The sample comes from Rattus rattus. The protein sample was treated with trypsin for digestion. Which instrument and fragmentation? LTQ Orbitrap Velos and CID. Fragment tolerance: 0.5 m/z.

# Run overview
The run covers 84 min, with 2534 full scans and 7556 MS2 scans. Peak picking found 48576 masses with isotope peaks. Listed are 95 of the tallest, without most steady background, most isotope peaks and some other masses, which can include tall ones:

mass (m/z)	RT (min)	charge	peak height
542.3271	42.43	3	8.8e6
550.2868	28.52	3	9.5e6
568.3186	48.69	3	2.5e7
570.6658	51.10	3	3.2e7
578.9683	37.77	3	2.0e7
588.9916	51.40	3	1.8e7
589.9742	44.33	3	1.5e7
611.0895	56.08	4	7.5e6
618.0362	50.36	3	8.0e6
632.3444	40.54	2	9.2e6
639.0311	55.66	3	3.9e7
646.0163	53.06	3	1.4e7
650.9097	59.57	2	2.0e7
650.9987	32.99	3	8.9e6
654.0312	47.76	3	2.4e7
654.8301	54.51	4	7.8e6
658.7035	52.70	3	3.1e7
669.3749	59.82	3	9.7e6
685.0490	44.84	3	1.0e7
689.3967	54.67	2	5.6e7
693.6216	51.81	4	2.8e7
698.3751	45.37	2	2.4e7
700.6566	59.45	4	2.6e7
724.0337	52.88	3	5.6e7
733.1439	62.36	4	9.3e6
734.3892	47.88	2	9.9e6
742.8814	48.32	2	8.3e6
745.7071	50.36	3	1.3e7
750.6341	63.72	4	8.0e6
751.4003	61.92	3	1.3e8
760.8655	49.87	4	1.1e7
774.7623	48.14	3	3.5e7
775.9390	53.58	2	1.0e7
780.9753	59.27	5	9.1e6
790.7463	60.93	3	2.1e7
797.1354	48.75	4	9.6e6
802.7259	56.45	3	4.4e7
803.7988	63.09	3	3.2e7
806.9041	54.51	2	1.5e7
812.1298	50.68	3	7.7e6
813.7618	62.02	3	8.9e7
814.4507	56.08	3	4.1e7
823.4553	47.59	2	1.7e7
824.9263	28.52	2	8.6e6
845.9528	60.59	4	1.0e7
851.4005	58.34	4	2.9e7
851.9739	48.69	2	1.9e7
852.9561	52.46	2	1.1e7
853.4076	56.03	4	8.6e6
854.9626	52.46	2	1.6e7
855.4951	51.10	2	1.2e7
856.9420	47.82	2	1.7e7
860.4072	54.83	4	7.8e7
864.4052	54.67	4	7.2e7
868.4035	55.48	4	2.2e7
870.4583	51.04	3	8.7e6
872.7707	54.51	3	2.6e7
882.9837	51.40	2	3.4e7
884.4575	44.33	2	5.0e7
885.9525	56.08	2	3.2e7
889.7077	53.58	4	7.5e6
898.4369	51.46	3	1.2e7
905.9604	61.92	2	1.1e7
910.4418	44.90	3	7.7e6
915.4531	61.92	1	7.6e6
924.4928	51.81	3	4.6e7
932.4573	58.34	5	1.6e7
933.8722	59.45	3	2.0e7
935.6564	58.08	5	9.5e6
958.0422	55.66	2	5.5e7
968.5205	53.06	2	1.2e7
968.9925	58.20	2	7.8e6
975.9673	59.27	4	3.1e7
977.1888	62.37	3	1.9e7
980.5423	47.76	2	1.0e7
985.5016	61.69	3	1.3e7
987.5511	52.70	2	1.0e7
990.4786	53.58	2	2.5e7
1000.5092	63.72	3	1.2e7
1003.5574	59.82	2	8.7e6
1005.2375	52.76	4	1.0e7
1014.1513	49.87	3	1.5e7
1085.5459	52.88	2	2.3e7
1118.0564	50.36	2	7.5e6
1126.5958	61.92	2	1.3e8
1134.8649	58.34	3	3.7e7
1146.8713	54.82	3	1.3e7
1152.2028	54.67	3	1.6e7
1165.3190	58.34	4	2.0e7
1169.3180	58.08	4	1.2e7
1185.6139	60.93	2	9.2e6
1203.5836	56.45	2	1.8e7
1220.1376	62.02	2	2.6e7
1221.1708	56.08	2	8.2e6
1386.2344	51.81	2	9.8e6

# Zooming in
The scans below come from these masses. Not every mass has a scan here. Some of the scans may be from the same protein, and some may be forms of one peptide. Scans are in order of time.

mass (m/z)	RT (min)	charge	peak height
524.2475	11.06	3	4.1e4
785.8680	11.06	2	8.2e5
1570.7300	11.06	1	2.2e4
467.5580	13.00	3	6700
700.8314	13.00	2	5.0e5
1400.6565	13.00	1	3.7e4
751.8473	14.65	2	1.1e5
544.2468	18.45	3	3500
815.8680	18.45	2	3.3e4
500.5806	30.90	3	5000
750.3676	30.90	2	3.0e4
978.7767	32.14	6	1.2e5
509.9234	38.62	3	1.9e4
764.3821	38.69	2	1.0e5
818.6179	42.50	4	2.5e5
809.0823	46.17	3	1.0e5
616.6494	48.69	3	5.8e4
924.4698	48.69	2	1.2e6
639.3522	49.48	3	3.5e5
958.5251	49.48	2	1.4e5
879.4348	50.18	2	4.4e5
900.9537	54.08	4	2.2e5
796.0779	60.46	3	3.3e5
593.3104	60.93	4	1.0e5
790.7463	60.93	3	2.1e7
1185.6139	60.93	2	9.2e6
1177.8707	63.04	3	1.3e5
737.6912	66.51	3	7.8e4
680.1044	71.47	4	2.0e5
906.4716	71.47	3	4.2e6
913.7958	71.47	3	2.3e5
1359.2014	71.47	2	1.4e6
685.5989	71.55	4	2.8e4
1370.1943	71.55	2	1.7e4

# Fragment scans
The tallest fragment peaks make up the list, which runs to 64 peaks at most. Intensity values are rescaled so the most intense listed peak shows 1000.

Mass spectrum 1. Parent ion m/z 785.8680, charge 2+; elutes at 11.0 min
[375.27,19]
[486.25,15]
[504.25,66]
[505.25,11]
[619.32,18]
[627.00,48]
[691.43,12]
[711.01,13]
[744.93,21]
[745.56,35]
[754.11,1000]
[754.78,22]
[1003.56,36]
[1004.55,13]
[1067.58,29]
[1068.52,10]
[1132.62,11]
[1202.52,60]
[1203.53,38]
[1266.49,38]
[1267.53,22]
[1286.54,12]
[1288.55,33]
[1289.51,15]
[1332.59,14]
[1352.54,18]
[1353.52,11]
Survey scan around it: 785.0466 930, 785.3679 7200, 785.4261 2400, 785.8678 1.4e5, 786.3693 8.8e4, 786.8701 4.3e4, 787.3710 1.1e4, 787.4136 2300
Peak labels: y4 at 504.25, y8^2 at 627.00, b6 at 1067.58, y3 at 375.27, y4 isotope at 505.25, b6 isotope at 1068.52
Shortlist:
  (ac)-M(ox)ESNK(itraq8)DEAER, probable, 90%

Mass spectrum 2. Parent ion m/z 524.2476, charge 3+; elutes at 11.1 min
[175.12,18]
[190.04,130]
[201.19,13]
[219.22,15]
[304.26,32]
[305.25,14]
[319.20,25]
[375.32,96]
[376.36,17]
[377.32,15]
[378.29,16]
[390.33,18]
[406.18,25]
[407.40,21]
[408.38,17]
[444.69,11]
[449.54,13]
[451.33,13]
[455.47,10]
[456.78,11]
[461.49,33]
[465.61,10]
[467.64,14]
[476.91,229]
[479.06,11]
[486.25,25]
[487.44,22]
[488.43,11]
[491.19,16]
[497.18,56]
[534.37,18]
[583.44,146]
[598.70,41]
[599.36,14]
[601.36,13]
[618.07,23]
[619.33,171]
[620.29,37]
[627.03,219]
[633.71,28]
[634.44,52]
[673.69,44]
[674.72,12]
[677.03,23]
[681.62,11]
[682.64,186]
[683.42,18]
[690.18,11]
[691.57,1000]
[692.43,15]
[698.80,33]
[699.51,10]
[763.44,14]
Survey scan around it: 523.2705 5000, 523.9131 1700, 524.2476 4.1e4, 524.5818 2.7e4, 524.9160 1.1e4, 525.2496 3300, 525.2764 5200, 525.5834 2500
Peak labels: y9^2 at 691.57, b5^2 at 476.91, y8^2 at 627.03, y9-18^2 at 682.64, y5 at 619.33, y7^2 at 583.44, b1 at 190.04, y3 at 375.32, b8^2 at 634.44, b7^2 at 598.70, y5 isotope at 620.29, y9^3 at 461.49, b9^2 at 698.80, y2 at 304.26, b3 at 406.18, b2 at 319.20, y4-18 at 486.25, y8-18^2 at 618.07, y3 isotope at 376.36
Shortlist:
  (ac)-M(ox)ESNK(itraq8)DEAER, secure, 99%

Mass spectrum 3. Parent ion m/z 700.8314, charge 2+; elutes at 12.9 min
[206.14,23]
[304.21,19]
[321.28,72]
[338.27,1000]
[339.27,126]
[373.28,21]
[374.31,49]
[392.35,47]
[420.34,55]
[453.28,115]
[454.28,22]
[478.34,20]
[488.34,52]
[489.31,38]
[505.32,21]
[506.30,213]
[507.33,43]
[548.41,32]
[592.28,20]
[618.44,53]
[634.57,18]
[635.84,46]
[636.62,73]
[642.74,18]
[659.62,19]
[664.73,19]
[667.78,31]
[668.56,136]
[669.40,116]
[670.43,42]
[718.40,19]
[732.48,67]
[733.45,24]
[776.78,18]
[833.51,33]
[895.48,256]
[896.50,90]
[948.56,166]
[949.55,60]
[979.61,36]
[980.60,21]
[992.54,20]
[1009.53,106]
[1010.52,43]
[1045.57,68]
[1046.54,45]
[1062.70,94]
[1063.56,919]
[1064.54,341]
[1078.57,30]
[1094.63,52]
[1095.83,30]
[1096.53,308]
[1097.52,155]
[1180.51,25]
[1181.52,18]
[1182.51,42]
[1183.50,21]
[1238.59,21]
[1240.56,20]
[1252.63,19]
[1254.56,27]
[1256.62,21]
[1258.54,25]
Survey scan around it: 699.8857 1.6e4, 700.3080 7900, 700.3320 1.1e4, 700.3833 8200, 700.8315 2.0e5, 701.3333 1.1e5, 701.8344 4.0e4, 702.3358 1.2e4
Peak labels: y2 at 338.27, b7 at 1063.56, b7 isotope at 1064.54, y7 at 895.48, b2 at 506.30, b6 at 948.56, y5 at 669.40, y3 at 453.28, y8 at 1009.53, y7 isotope at 896.50, y2-17 at 321.28, b7-18 at 1045.57, b4 at 732.48, b6 isotope at 949.55, b2-18 at 488.34, b1 at 392.35, y8 isotope at 1010.52, b2 isotope at 507.33, y5 isotope at 670.43, b5 at 833.51, b4 isotope at 733.45, y3 isotope at 454.28, y8^2 at 505.32, a2 at 478.34, y8-17 at 992.54
Shortlist:
  (itraq8)-SNPETDDYR, secure, 99%

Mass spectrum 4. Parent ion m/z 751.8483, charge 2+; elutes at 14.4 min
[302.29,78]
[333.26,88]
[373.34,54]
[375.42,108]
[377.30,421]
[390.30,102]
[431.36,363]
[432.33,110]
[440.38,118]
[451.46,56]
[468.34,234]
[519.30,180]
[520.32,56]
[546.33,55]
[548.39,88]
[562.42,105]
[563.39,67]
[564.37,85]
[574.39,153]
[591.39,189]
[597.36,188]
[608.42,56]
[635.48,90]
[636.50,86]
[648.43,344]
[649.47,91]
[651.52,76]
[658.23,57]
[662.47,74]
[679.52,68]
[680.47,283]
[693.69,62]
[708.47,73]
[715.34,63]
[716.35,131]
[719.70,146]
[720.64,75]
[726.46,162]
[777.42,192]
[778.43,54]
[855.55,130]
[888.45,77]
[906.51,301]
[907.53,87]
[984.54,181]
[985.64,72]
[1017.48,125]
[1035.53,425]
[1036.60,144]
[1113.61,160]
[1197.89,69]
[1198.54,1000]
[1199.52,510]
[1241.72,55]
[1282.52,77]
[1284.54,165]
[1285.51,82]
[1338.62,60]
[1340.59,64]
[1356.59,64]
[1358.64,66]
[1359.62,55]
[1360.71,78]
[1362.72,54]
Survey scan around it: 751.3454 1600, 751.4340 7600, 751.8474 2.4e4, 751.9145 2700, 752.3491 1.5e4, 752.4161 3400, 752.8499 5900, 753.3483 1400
Peak labels: y8 at 1035.53, y5 at 648.43, y7 at 906.51, b1 at 468.34, y6 at 777.42, b2 at 597.36, b5 at 984.54, y4 at 519.30, b3 at 726.46, b6 at 1113.61, y8 isotope at 1036.60, b4 at 855.55, y8-18 at 1017.48, a1 at 440.38, y3 at 390.30, y5 isotope at 649.47, y7 isotope at 907.53, y7-18 at 888.45, b3-18 at 708.47, b5 isotope at 985.64, y4 isotope at 520.32, b7 at 1241.72, y6 isotope at 778.43, y3-17 at 373.34
Shortlist:
  (itraq8)-YEEEEEQSR, secure, 99%

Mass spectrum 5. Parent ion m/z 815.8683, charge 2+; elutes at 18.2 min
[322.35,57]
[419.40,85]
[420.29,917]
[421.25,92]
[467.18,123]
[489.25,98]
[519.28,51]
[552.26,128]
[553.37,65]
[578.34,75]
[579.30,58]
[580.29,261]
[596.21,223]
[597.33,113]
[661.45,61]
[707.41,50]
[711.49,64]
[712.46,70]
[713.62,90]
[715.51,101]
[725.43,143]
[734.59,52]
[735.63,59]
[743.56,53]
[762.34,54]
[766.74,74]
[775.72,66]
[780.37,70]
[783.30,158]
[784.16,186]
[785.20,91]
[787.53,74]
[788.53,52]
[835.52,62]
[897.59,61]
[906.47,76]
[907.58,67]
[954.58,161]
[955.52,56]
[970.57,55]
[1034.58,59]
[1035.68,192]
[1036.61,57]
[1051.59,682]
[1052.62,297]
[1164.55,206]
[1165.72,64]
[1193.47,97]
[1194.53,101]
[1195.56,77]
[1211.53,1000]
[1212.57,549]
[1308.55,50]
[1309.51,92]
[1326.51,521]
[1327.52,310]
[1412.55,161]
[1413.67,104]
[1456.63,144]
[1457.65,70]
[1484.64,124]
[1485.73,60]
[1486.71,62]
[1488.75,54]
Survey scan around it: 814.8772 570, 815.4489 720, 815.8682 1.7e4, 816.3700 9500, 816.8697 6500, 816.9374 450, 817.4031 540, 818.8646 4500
Peak labels: y10 at 1211.53, b1 at 420.29, y9 at 1051.59, y10 isotope at 1212.57, y9 isotope at 1052.62, b2 at 580.29, y4 at 596.21, b8 at 1164.55, b7 at 1035.68, y8 at 954.58, b10 at 1456.63, y5 at 725.43, a2 at 552.26, y3 at 467.18, y4 isotope at 597.33, y10-17 at 1194.53, y10-18 at 1193.47, b9-18 at 1309.51, b1 isotope at 421.25, y10-17 isotope at 1195.56, b6 at 906.47, y4-18 at 578.34, b10 isotope at 1457.65, b8 isotope at 1165.72, b5 at 835.52, y7 at 897.59, y9-17 at 1034.58, b7 isotope at 1036.61, y8 isotope at 955.52, b4 at 734.59, y5-18 at 707.41
Shortlist:
  (itraq8)-DC(cam)PGTAEEYER, secure, 99%

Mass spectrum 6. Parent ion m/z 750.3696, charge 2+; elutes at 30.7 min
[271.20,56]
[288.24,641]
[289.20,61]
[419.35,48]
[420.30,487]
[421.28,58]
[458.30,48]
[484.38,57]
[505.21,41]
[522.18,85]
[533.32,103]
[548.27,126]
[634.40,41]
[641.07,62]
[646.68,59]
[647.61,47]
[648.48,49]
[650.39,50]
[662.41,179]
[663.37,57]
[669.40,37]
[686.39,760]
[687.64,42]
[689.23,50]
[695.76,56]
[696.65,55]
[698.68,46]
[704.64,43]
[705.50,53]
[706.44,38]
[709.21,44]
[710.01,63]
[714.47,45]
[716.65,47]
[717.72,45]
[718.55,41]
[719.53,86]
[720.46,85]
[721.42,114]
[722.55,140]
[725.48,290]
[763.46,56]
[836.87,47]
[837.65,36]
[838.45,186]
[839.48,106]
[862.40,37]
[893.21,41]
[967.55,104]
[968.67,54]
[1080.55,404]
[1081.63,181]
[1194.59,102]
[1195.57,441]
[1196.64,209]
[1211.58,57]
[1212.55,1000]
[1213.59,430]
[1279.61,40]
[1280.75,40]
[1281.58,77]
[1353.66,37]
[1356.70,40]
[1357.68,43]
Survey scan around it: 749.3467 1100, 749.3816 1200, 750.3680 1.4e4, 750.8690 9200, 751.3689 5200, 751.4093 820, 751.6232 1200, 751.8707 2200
Peak labels: b8 at 1212.55, y2 at 288.24, b1 at 420.30, b8 isotope at 1213.59, y9 at 1080.55, y7 at 838.45, y9 isotope at 1081.63, b3 at 662.41, y7 isotope at 839.48, y8 at 967.55, b2 at 533.32, b8-18 at 1194.59, b1 isotope at 421.28, y8^2 at 484.38, b3 isotope at 663.37, y2-17 at 271.20, b4 at 763.46, y8 isotope at 968.67, y5 at 650.39, a3 at 634.40
Shortlist:
  (itraq8)-DLETSC(cam)SDIR, secure, 99%

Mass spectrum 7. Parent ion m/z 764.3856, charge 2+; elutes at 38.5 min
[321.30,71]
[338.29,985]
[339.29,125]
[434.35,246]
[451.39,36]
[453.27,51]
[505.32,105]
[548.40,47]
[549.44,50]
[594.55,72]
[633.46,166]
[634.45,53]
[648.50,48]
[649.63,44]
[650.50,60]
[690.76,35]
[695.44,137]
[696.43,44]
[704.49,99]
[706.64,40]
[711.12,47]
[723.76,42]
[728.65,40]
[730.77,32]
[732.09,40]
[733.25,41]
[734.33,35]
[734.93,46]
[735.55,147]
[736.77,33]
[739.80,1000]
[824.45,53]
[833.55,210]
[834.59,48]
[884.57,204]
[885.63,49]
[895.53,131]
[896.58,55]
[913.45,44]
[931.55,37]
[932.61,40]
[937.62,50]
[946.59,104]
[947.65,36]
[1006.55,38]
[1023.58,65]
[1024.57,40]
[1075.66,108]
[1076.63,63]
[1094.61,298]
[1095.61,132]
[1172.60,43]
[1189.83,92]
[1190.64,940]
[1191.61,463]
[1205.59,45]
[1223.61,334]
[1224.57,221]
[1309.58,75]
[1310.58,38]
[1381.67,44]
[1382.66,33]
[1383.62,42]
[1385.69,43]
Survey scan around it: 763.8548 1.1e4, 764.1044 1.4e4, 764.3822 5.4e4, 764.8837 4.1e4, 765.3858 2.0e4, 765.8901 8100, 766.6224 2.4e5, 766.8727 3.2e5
Peak labels: y2 at 338.29, b8 at 1190.64, b8 isotope at 1191.61, y9 at 1094.61, b1 at 434.35, b5 at 833.55, b3 at 633.46, y5 at 695.44, y9 isotope at 1095.61, y7 at 895.53, b7 at 1075.66, b2 at 505.32, b6 at 946.59, b4 at 704.49, y2-17 at 321.30, y8 at 1023.58, y7 isotope at 896.58, b3 isotope at 634.45, y6 at 824.45, y3 at 453.27, b5 isotope at 834.59, y5 isotope at 696.43, b8-18 at 1172.60, y8 isotope at 1024.57, y8-17 at 1006.55, b6 isotope at 947.65
Shortlist:
  (itraq8)-EAQAELEDYR, secure, 99%

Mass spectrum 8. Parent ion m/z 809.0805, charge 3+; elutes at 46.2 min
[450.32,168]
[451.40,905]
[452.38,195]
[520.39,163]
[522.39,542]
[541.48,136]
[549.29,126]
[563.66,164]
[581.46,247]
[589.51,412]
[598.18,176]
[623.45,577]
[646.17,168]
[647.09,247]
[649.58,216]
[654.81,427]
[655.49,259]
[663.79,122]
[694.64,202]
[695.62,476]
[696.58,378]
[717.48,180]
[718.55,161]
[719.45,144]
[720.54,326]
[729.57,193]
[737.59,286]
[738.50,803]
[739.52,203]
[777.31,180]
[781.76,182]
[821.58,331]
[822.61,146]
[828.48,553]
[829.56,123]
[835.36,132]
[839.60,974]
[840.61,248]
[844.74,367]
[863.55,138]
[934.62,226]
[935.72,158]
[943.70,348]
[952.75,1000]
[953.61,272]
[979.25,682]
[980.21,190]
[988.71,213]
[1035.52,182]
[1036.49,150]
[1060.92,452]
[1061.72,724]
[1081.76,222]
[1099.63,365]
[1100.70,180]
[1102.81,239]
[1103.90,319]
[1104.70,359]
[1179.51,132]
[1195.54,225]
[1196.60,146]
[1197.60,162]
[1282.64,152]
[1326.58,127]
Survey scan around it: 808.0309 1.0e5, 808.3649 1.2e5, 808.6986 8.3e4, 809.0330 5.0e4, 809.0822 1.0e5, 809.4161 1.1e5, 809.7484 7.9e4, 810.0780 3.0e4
Peak labels: b15^2 or y6 at 952.75, y5 at 839.60, y1 at 451.40, y4 at 738.50, y3 at 623.45, y2 at 522.39, b13^2 at 844.74, y7 at 1099.63, b15-18^2 or y15^2 at 943.70, b11^2 at 737.59, y5 isotope at 840.61, y6-18 at 934.62, b9-18 at 1195.54, y4 isotope at 739.52, y7 isotope at 1100.70, y6-18 isotope at 935.72, b9-18 isotope at 1196.60, b10 at 1326.58, b10^2 at 663.79
Shortlist:
  (itraq8)-M(ox)SASDP(ox)NSSIFLTDTAK(itraq8), uncertain, 50%

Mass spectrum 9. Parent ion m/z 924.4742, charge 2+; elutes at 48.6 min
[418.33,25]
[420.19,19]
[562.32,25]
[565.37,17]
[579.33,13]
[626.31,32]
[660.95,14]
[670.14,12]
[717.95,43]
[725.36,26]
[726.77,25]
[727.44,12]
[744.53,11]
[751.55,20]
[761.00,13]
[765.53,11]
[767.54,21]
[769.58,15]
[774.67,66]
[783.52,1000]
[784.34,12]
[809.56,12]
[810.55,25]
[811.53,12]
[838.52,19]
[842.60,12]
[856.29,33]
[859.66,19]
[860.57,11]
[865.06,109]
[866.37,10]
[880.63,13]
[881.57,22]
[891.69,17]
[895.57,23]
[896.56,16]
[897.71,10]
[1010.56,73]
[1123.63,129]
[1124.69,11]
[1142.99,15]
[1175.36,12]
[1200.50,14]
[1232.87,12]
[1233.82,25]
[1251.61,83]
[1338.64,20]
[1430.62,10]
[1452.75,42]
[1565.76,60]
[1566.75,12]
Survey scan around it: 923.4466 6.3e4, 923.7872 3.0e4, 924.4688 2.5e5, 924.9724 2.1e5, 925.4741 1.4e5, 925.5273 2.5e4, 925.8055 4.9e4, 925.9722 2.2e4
Peak labels: b7 at 1123.63, b8 at 1251.61, b6 at 1010.56, b11 at 1565.76, b10 at 1452.75, y6 at 725.36, b1 at 418.33, b8-18 at 1233.82, b5 at 881.57, b4 at 767.54, b11 isotope at 1566.75, b7 isotope at 1124.69
Shortlist:
  (itraq8)-LM(ox)TTNEIQSNIYT, secure, 99%

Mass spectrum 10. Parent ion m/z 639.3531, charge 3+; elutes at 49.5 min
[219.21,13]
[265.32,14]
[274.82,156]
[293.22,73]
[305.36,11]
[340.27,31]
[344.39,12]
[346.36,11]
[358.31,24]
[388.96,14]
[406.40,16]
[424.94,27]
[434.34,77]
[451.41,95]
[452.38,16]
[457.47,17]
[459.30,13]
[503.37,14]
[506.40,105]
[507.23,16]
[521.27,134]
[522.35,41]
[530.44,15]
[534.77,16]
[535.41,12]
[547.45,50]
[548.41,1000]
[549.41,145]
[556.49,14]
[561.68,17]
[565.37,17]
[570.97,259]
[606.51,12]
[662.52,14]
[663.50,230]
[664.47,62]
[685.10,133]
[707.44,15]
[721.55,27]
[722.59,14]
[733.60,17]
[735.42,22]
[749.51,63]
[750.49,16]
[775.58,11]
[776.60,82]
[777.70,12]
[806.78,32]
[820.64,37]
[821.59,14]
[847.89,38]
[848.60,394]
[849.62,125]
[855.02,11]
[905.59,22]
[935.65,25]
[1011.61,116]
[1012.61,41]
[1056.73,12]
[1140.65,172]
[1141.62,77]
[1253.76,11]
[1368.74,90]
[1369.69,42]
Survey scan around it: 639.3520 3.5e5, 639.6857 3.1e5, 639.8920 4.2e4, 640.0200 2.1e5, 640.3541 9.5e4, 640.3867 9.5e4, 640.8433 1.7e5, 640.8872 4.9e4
Peak labels: y2 at 548.41, b5 at 848.60, b7^2 at 570.97, y3 at 663.50, b7 at 1140.65, y2^2 at 274.82, y2 isotope at 549.41, b2 at 521.27, b9^2 at 685.10, b5 isotope at 849.62, b6 at 1011.61, b6^2 at 506.40, y1 at 451.41, b9 at 1368.74, y4 at 776.60, b7 isotope at 1141.62, b1 at 434.34, b4 at 749.51, y3 isotope at 664.47, b9 isotope at 1369.69, b2 isotope at 522.35, b6 isotope at 1012.61, b5^2 at 424.94, a4 at 721.55, y5 at 905.59, y1 isotope at 452.38, b4 isotope at 750.49, y4 isotope at 777.70, b8 at 1253.76
Shortlist:
  (itraq8)-ESLDVYELDPK(itraq8), secure, 99%

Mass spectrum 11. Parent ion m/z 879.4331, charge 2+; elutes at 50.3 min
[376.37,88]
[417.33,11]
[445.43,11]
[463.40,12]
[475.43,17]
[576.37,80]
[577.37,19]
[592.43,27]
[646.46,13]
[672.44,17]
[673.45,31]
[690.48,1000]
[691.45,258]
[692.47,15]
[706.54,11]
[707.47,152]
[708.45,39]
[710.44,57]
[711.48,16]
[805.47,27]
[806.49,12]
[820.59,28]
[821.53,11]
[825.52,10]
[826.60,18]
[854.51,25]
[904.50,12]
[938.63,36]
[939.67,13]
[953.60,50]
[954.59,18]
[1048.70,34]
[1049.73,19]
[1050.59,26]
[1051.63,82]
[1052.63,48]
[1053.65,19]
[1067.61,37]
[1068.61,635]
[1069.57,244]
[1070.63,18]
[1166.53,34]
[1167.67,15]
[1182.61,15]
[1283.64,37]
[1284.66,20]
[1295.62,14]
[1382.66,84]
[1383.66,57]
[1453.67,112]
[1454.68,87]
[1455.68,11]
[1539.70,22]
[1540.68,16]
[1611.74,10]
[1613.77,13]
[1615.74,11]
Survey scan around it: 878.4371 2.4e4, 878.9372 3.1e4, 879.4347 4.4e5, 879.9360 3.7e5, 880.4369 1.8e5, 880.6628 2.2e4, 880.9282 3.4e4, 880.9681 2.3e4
Peak labels: y5 at 690.48, b7 at 1068.61, y5 isotope at 691.45, b7 isotope at 1069.57, b4 at 707.47, b1 at 376.37, y11 at 1382.66, y8 at 1051.63, y4-17 at 576.37, b6 at 953.60, y8 isotope at 1052.63, b4 isotope at 708.45, y9 at 1166.53, y5-17 at 673.45, b3 at 592.43, y6 at 805.47, b7-18 at 1050.59, b5 at 854.51, y4-17 isotope at 577.37, b6 isotope at 954.59, y9 isotope at 1167.67, y6 isotope at 806.49
Shortlist:
  (itraq8)-ASEDFVDPW(diox)TVR, probable, 90%

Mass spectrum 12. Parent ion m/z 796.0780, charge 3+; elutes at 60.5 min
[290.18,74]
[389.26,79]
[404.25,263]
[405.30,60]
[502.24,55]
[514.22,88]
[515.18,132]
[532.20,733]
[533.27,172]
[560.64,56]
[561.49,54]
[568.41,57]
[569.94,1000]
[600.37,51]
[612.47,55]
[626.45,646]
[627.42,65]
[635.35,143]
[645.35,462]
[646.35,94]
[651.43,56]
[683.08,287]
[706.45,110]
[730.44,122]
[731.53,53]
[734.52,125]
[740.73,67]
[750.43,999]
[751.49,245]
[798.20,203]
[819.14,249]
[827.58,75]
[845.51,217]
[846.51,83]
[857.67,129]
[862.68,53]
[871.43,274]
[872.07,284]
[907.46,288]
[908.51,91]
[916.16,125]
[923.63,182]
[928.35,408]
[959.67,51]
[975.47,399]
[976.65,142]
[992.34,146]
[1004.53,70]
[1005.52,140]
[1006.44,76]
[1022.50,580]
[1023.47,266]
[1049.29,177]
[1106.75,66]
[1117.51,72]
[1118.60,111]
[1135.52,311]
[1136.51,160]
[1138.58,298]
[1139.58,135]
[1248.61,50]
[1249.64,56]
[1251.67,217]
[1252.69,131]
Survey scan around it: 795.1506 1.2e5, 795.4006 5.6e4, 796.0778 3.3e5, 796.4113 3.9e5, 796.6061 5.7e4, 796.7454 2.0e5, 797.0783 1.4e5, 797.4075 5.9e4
Peak labels: b7^2 at 569.94, y4 at 532.20, b8^2 at 626.45, y8 at 1022.50, y5 at 645.35, b13^2 at 928.35, b6 at 975.47, y9 at 1135.52, b7 at 1138.58, y7 at 907.46, b9^2 at 683.08, b12^2 at 871.43, y8 isotope at 1023.47, y3 at 404.25, b8 at 1251.67, b11^2 at 798.20, b15^2 at 1049.29, y4 isotope at 533.27, y9 isotope at 1136.51, b14^2 at 992.34, b3 at 635.35, b6 isotope at 976.65, b7 isotope at 1139.58, y4-17 at 515.18, b8 isotope at 1252.69, b4 at 734.52, y11^2 or a4 at 706.45, y5 isotope at 646.35, y7 isotope at 908.51, y4-18 at 514.22, y2 at 290.18, y9-18 at 1117.51, y8-18 at 1004.53, b16^2 at 1106.75, y3 isotope at 405.30, y9^2 at 568.41, b12-18^2 at 862.68, y10 at 1248.61
Shortlist:
  (itraq8)-TTQVP(ox)QYILDDFIQNDR, uncertain, 50%

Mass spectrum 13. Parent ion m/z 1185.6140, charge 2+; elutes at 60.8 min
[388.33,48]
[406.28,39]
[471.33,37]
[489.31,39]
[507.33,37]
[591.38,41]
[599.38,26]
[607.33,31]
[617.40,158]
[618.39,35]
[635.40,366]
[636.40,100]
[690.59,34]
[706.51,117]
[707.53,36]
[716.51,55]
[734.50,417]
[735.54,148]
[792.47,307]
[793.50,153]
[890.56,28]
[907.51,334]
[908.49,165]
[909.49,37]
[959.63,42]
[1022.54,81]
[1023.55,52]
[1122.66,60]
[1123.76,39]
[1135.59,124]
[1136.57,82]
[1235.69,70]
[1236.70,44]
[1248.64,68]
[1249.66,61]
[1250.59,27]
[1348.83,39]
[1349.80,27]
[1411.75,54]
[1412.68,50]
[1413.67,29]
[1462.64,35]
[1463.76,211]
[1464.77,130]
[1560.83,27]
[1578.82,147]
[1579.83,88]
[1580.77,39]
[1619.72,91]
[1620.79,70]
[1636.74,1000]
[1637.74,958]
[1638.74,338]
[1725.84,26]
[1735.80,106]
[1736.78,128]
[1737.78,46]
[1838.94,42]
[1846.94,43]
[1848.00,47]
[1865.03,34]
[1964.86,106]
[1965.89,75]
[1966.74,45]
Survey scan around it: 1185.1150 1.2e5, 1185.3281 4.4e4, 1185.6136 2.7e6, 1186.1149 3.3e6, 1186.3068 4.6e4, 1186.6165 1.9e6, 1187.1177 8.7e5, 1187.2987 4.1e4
Peak labels: y13 at 1636.74, y13 isotope at 1637.74, b4 at 734.50, b3 at 635.40, y7 at 907.51, y6 at 792.47, b10 at 1463.76, y7 isotope at 908.49, b3-18 at 617.40, y6 isotope at 793.50, b4 isotope at 735.54, b11 at 1578.82, b10 isotope at 1464.77, y14 isotope at 1736.78, y9 at 1135.59, a4 or y11^2 at 706.51, y14 at 1735.80, y16 at 1964.86, b3 isotope at 636.40, y13-17 at 1619.72, b11 isotope at 1579.83, y9 isotope at 1136.57, y8 at 1022.54, y16 isotope at 1965.89, b8 at 1235.69, y13-17 isotope at 1620.79, y10 at 1248.64, y10 isotope at 1249.66, b7 at 1122.66, b4-18 at 716.51, y11 at 1411.75, y8 isotope at 1023.55, y11 isotope at 1412.68, y15-17 isotope at 1848.00, b8 isotope at 1236.70, y15-17 at 1846.94, b13 at 1838.94, b6 at 959.63, b1 at 406.28, b2-18 at 489.31, b7 isotope at 1123.76, b9 at 1348.83, b2 at 507.33, a3 at 607.33, y7-17 at 890.56, b9 isotope at 1349.80, b11-18 at 1560.83, b12 at 1725.84
Shortlist:
  (itraq8)-TTQVPQYILDDFIQNDR, secure, 99%

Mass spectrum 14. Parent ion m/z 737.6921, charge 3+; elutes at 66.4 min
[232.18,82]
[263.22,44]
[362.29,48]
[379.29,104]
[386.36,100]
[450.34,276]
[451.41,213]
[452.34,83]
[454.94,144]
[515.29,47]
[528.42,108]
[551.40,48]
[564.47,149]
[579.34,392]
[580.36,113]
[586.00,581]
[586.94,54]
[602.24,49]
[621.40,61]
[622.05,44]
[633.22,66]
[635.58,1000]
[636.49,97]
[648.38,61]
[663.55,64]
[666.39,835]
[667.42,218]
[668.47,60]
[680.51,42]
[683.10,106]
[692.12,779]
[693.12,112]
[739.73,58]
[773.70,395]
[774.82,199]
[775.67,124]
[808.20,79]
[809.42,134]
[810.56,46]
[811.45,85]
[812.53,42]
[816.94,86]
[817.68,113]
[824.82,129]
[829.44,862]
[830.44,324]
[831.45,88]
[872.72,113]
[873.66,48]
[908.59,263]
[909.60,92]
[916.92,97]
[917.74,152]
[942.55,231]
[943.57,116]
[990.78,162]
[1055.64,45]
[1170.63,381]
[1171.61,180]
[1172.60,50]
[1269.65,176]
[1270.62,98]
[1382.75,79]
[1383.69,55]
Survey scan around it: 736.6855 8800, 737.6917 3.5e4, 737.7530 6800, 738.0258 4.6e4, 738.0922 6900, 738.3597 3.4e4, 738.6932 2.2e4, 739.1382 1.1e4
Peak labels: b8^2 at 635.58, y7 at 829.44, y6 at 666.39, b9^2 at 692.12, b7^2 at 586.00, b10^2 at 773.70, y5 at 579.34, b7 at 1170.63, y7 isotope at 830.44, y4 at 450.34, b5 at 908.59, y8 at 942.55, y6 isotope at 667.42, b7 isotope at 1171.61, b8 at 1269.65, b14^2 at 990.78, b5^2 at 454.94, b4 at 809.42, y8 isotope at 943.57, b12-18^2 at 872.72, y5 isotope at 580.36, b6^2 at 528.42, b9-18^2 at 683.10, y3 at 379.29, b8 isotope at 1270.62, b13^2 at 916.92, b5 isotope at 909.60, b11^2 at 816.94, y7-18 at 811.45, y2 at 232.18, b9 at 1382.75, b11-18^2 at 808.20, y6-18 at 648.38, b9 isotope at 1383.69, b2 at 551.40, y3-17 at 362.29, b4 isotope at 810.56, b6 at 1055.64, y7-18 isotope at 812.53, b3 at 680.51
Shortlist:
  (itraq8)-M(ox)VEEVFDVLYSEAM(ox)GR, secure, 99%

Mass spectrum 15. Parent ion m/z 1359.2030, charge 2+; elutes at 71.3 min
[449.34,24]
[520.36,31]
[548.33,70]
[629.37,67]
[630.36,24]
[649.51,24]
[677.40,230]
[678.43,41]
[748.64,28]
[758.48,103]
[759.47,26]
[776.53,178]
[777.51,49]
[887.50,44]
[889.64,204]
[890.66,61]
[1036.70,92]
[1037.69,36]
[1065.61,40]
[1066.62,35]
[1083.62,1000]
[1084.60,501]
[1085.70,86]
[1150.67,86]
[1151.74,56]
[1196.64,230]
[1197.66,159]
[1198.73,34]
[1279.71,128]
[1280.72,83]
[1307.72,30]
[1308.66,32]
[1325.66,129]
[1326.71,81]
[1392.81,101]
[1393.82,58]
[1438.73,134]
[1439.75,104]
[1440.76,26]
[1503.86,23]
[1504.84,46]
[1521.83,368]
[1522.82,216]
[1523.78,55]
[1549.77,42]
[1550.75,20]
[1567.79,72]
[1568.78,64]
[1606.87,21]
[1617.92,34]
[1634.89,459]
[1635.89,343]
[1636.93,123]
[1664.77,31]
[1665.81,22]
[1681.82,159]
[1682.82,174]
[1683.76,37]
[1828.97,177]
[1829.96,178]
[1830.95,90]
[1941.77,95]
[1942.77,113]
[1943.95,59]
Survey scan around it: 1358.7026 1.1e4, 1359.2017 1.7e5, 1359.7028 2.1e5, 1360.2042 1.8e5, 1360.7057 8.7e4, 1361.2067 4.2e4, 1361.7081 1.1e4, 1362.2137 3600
Peak labels: y9 at 1083.62, y9 isotope at 1084.60, b12 at 1634.89, b11 at 1521.83, b12 isotope at 1635.89, b4 at 677.40, y10 at 1196.64, b11 isotope at 1522.82, b6 at 889.64, b5 at 776.53, y15 isotope at 1829.96, y15 at 1828.97, y14 isotope at 1682.82, y14 at 1681.82, y10 isotope at 1197.66, y12 at 1438.73, y11 at 1325.66, b9 at 1279.71, y12 isotope at 1439.75, b5-18 or y6 at 758.48, b10 at 1392.81, b7 at 1036.70, b8 at 1150.67, b9 isotope at 1280.72, y11 isotope at 1326.71, y13 at 1567.79, b3 at 548.33, y5 at 629.37, y13 isotope at 1568.78, b6 isotope at 890.66, b10 isotope at 1393.82, b8 isotope at 1151.74, b5 isotope at 777.51, b11-17 at 1504.84, y7 at 887.50, y13-18 at 1549.77, b4 isotope at 678.43, y9-18 at 1065.61, b7 isotope at 1037.69, b12-17 at 1617.92, y11-17 at 1308.66, y14-17 at 1664.77, a3 at 520.36, y11-18 at 1307.72, b2 at 449.34, a4 at 649.51, y5 isotope at 630.36, b11-18 at 1503.86, y14-17 isotope at 1665.81, a12 at 1606.87
Shortlist:
  (itraq8)-SGVEVLFNELEIPVEEYSFGR, secure, 99%

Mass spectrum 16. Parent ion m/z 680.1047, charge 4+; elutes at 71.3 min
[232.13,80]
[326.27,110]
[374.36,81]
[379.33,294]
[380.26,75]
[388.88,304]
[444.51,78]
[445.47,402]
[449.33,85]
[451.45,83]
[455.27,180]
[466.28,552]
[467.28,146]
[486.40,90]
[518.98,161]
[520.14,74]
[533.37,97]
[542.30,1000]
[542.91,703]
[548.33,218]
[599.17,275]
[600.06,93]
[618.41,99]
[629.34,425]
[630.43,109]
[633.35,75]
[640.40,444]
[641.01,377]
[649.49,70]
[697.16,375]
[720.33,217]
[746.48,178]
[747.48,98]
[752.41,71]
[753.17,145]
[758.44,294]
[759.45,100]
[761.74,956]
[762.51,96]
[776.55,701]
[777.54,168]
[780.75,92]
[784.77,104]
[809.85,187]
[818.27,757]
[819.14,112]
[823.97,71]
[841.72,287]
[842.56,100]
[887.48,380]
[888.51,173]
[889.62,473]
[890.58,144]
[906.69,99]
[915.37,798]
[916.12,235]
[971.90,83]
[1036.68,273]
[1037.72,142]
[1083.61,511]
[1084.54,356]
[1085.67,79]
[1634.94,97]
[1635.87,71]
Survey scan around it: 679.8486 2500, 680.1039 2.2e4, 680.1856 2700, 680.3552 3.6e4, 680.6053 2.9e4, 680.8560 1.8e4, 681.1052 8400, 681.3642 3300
Same neutral mass as scan 15, in a different charge state and at about the same time. Shared peaks include scan 15's b3, b5, b6, b7, b12, y5, y7 and y9.
Peak labels: y9^2 at 542.30, b11^2 at 761.74, y15^2 at 915.37, b12^2 at 818.27, b5 at 776.55, y4 at 466.28, y9 at 1083.61, b6 at 889.62, b9^2 at 640.40, y5 at 629.34, b6^2 at 445.47, y7 at 887.48, b10^2 at 697.16, y9 isotope at 1084.54, b5^2 at 388.88, y6 at 758.44, y3 at 379.33, y14^2 at 841.72, y10^2 at 599.17, b7 at 1036.68, b3 at 548.33, y12^2 at 720.33, y7 isotope at 888.51, b5 isotope at 777.54, b7^2 at 518.98, y4 isotope at 467.28, b6 isotope at 890.58, b7 isotope at 1037.72, y5 isotope at 630.43, y13^2 at 784.77, y6 isotope at 759.45, b12 at 1634.94, b2 at 449.33, y16^2 or b15-18^2 at 971.90, y2 at 232.13, y7^2 at 444.51, y3 isotope at 380.26, b11-18^2 at 752.41, b12 isotope at 1635.87, a4 at 649.49
Shortlist:
  (itraq8)-SGVEVLFNELEIPVEEYSFGR, secure, 99%

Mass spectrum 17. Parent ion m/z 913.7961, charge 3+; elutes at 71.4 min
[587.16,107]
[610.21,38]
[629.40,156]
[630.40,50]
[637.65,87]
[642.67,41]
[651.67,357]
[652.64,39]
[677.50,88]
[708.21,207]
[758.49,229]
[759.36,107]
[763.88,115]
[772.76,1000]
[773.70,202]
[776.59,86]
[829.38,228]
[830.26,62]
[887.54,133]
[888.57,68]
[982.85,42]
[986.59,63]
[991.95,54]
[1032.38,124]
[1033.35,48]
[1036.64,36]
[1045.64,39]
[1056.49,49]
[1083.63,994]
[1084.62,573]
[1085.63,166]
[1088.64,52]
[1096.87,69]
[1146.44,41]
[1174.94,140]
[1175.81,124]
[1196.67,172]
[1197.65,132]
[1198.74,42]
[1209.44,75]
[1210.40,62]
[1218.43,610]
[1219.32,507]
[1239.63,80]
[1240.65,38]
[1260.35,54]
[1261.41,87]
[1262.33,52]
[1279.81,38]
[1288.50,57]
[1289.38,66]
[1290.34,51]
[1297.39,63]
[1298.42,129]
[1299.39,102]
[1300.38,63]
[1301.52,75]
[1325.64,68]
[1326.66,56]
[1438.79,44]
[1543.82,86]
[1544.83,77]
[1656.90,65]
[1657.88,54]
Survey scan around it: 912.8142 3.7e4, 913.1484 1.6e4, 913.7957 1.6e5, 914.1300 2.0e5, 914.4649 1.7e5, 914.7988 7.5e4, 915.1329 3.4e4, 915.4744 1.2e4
Compared with scan 15, the neutral mass is about 21.98 Da heavier. Shared peaks include that scan's b5, b7, y5, y7, y9, y10, y11 and y12. Shifted by that mass: that scan's b11 to 1543.82, b12 to 1656.90.
Peak labels: b11^2 at 772.76, y9 at 1083.63, y9 isotope at 1084.62, b9^2 at 651.67, y6 at 758.49, b12^2 at 829.38, b10^2 at 708.21, y10 at 1196.67, y5 at 629.40, y20^2 at 1174.94, y7 at 887.54, y10 isotope at 1197.65, y17^2 at 1032.38, y6 isotope at 759.36, b4 at 677.50, b11 at 1543.82, b5 at 776.59, b11 isotope at 1544.83, y18^2 at 1096.87, y7 isotope at 888.57, y11 at 1325.64, b12 at 1656.90, y8 at 986.59, y11 isotope at 1326.66, b12 isotope at 1657.88, y5 isotope at 630.40, y12 at 1438.79, y19^2 at 1146.44, b7 at 1036.64
Shortlist:
  (itraq8)-SGVEVLFNELEIPVEEYSFGR with a sodium ion in place of a proton (+21.982 Da); the site is not settled, probable, 90%

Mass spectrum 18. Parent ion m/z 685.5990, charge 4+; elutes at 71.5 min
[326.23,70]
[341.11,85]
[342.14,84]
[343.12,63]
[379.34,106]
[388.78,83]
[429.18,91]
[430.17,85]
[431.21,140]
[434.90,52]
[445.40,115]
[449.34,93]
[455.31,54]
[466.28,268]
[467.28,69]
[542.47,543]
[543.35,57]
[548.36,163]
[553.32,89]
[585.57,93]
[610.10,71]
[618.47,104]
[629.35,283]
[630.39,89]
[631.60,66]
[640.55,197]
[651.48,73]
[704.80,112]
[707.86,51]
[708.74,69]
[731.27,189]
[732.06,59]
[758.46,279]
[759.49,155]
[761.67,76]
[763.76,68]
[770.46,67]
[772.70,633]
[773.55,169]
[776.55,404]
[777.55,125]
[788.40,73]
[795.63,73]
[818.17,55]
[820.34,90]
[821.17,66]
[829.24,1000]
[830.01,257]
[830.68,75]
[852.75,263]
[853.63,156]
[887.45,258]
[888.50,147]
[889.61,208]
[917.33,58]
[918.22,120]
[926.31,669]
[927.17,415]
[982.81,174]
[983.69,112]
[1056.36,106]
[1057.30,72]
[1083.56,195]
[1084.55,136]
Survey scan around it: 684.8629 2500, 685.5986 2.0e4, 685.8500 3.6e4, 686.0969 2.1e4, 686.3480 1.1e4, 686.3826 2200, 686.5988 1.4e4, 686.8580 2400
The same neutral mass as scan 17, in a different charge state and at about the same time. A modification may sit on another residue here, which would move the fragments between the two sites. Recurring here: scan 17's b5, b11^2, b12^2, y5, y7 and y9.
Peak labels: b12^2 at 829.24, y15^2 at 926.31, b11^2 at 772.70, y9^2 at 542.47, b5 at 776.55, y5 at 629.35, y6 or b5-18 at 758.46, y4 at 466.28, y14^2 at 852.75, y7 at 887.45, b6 at 889.61, y9 at 1083.56, y16^2 or b15-18^2 at 982.81, b3 at 548.36, y7 isotope at 888.50, b2-18 at 431.21, y9 isotope at 1084.55, b5 isotope at 777.55, b14-18^2 at 918.22, y3 at 379.34, b16^2 at 1056.36, b2 at 449.34, y5 isotope at 630.39, y13^2 at 795.63, y4 isotope at 467.28
Shortlist:
  (itraq8)-SGVEVLFNELEIPVEEYSFGR, carrying a sodium ion in place of a proton (+21.982 Da) at an undetermined site, probable, 90%

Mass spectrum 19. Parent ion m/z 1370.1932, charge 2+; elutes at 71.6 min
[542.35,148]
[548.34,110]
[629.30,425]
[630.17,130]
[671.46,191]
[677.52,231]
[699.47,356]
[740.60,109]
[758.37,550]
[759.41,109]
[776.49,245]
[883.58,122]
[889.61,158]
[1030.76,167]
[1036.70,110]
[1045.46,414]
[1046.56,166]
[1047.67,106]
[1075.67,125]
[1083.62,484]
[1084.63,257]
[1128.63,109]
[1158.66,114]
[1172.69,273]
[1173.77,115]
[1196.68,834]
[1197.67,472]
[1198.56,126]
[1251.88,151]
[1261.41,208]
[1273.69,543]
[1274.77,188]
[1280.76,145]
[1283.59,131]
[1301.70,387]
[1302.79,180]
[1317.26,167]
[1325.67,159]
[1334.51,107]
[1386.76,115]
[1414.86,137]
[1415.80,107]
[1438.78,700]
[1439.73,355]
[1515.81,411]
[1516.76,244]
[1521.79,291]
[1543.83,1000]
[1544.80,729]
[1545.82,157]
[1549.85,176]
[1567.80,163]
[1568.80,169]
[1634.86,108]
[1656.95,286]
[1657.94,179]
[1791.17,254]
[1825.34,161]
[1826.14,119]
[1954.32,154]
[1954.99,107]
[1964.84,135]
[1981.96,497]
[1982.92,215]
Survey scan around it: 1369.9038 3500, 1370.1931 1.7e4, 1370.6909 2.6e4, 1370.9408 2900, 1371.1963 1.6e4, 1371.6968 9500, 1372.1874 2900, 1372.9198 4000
Peak labels: no assignments
Shortlist: no confident match

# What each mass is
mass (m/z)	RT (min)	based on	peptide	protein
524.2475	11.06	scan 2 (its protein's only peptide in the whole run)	(ac)-M(ox)ESNK(itraq8)DEAER	Dnajb12 (rests on one peptide)
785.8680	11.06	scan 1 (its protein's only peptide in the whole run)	(ac)-M(ox)ESNK(itraq8)DEAER	Dnajb12 (rests on one peptide)
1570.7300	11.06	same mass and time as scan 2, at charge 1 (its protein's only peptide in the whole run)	(ac)-M(ox)ESNK(itraq8)DEAER	Dnajb12 (rests on one peptide)
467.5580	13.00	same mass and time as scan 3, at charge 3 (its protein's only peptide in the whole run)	(itraq8)-SNPETDDYR	Scfd1 (rests on one peptide)
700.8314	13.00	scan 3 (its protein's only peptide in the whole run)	(itraq8)-SNPETDDYR	Scfd1 (rests on one peptide)
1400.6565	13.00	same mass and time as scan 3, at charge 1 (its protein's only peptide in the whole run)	(itraq8)-SNPETDDYR	Scfd1 (rests on one peptide)
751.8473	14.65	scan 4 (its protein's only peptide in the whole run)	(itraq8)-YEEEEEQSR	Supt16h (rests on one peptide)
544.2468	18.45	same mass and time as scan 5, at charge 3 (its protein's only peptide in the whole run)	(itraq8)-DC(cam)PGTAEEYER	Cyfip2 (rests on one peptide)
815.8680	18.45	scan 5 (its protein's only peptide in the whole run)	(itraq8)-DC(cam)PGTAEEYER	Cyfip2 (rests on one peptide)
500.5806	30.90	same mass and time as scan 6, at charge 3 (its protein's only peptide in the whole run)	(itraq8)-DLETSC(cam)SDIR	Dctn1 (rests on one peptide)
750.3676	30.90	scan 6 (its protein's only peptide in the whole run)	(itraq8)-DLETSC(cam)SDIR	Dctn1 (rests on one peptide)
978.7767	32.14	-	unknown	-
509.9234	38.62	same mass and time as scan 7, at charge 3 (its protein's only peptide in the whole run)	(itraq8)-EAQAELEDYR	Rai14 (rests on one peptide)
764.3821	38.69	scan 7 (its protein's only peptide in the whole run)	(itraq8)-EAQAELEDYR	Rai14 (rests on one peptide)
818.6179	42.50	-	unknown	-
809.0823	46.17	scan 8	(itraq8)-M(ox)SASDP(ox)NSSIFLTDTAK(itraq8) (only a guess)	Wars1, if the peptide is right
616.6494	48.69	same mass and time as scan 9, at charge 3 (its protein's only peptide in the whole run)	(itraq8)-LM(ox)TTNEIQSNIYT	Psmg1 (rests on one peptide)
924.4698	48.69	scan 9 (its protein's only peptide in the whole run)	(itraq8)-LM(ox)TTNEIQSNIYT	Psmg1 (rests on one peptide)
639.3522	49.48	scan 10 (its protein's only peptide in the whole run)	(itraq8)-ESLDVYELDPK(itraq8)	Asah1 (rests on one peptide)
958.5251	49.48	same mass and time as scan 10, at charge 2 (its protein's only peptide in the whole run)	(itraq8)-ESLDVYELDPK(itraq8)	Asah1 (rests on one peptide)
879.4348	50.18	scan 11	(itraq8)-ASEDFVDPW(diox)TVR	Wars1
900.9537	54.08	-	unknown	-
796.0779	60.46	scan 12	(itraq8)-TTQVP(ox)QYILDDFIQNDR (only a guess)	Dhx9, if the peptide is right
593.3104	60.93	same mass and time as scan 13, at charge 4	(itraq8)-TTQVPQYILDDFIQNDR	Dhx9
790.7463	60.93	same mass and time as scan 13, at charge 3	(itraq8)-TTQVPQYILDDFIQNDR	Dhx9
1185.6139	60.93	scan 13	(itraq8)-TTQVPQYILDDFIQNDR	Dhx9
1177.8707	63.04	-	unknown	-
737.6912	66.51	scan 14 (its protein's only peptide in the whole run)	(itraq8)-M(ox)VEEVFDVLYSEAM(ox)GR	Gtf2ird1 (rests on one peptide)
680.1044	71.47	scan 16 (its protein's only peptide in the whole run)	(itraq8)-SGVEVLFNELEIPVEEYSFGR	Myo1b (rests on one peptide)
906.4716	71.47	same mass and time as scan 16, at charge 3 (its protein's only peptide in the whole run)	(itraq8)-SGVEVLFNELEIPVEEYSFGR	Myo1b (rests on one peptide)
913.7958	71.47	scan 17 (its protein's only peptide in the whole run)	(itraq8)-SGVEVLFNELEIPVEEYSFGR plus a sodium ion in place of a proton (+21.982 Da), site not determined	Myo1b (rests on one peptide)
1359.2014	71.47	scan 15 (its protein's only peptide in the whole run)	(itraq8)-SGVEVLFNELEIPVEEYSFGR	Myo1b (rests on one peptide)
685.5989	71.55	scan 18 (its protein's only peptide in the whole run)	(itraq8)-SGVEVLFNELEIPVEEYSFGR, carrying a sodium ion in place of a proton (+21.982 Da) at an undetermined site	Myo1b (rests on one peptide)
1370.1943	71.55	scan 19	unknown	-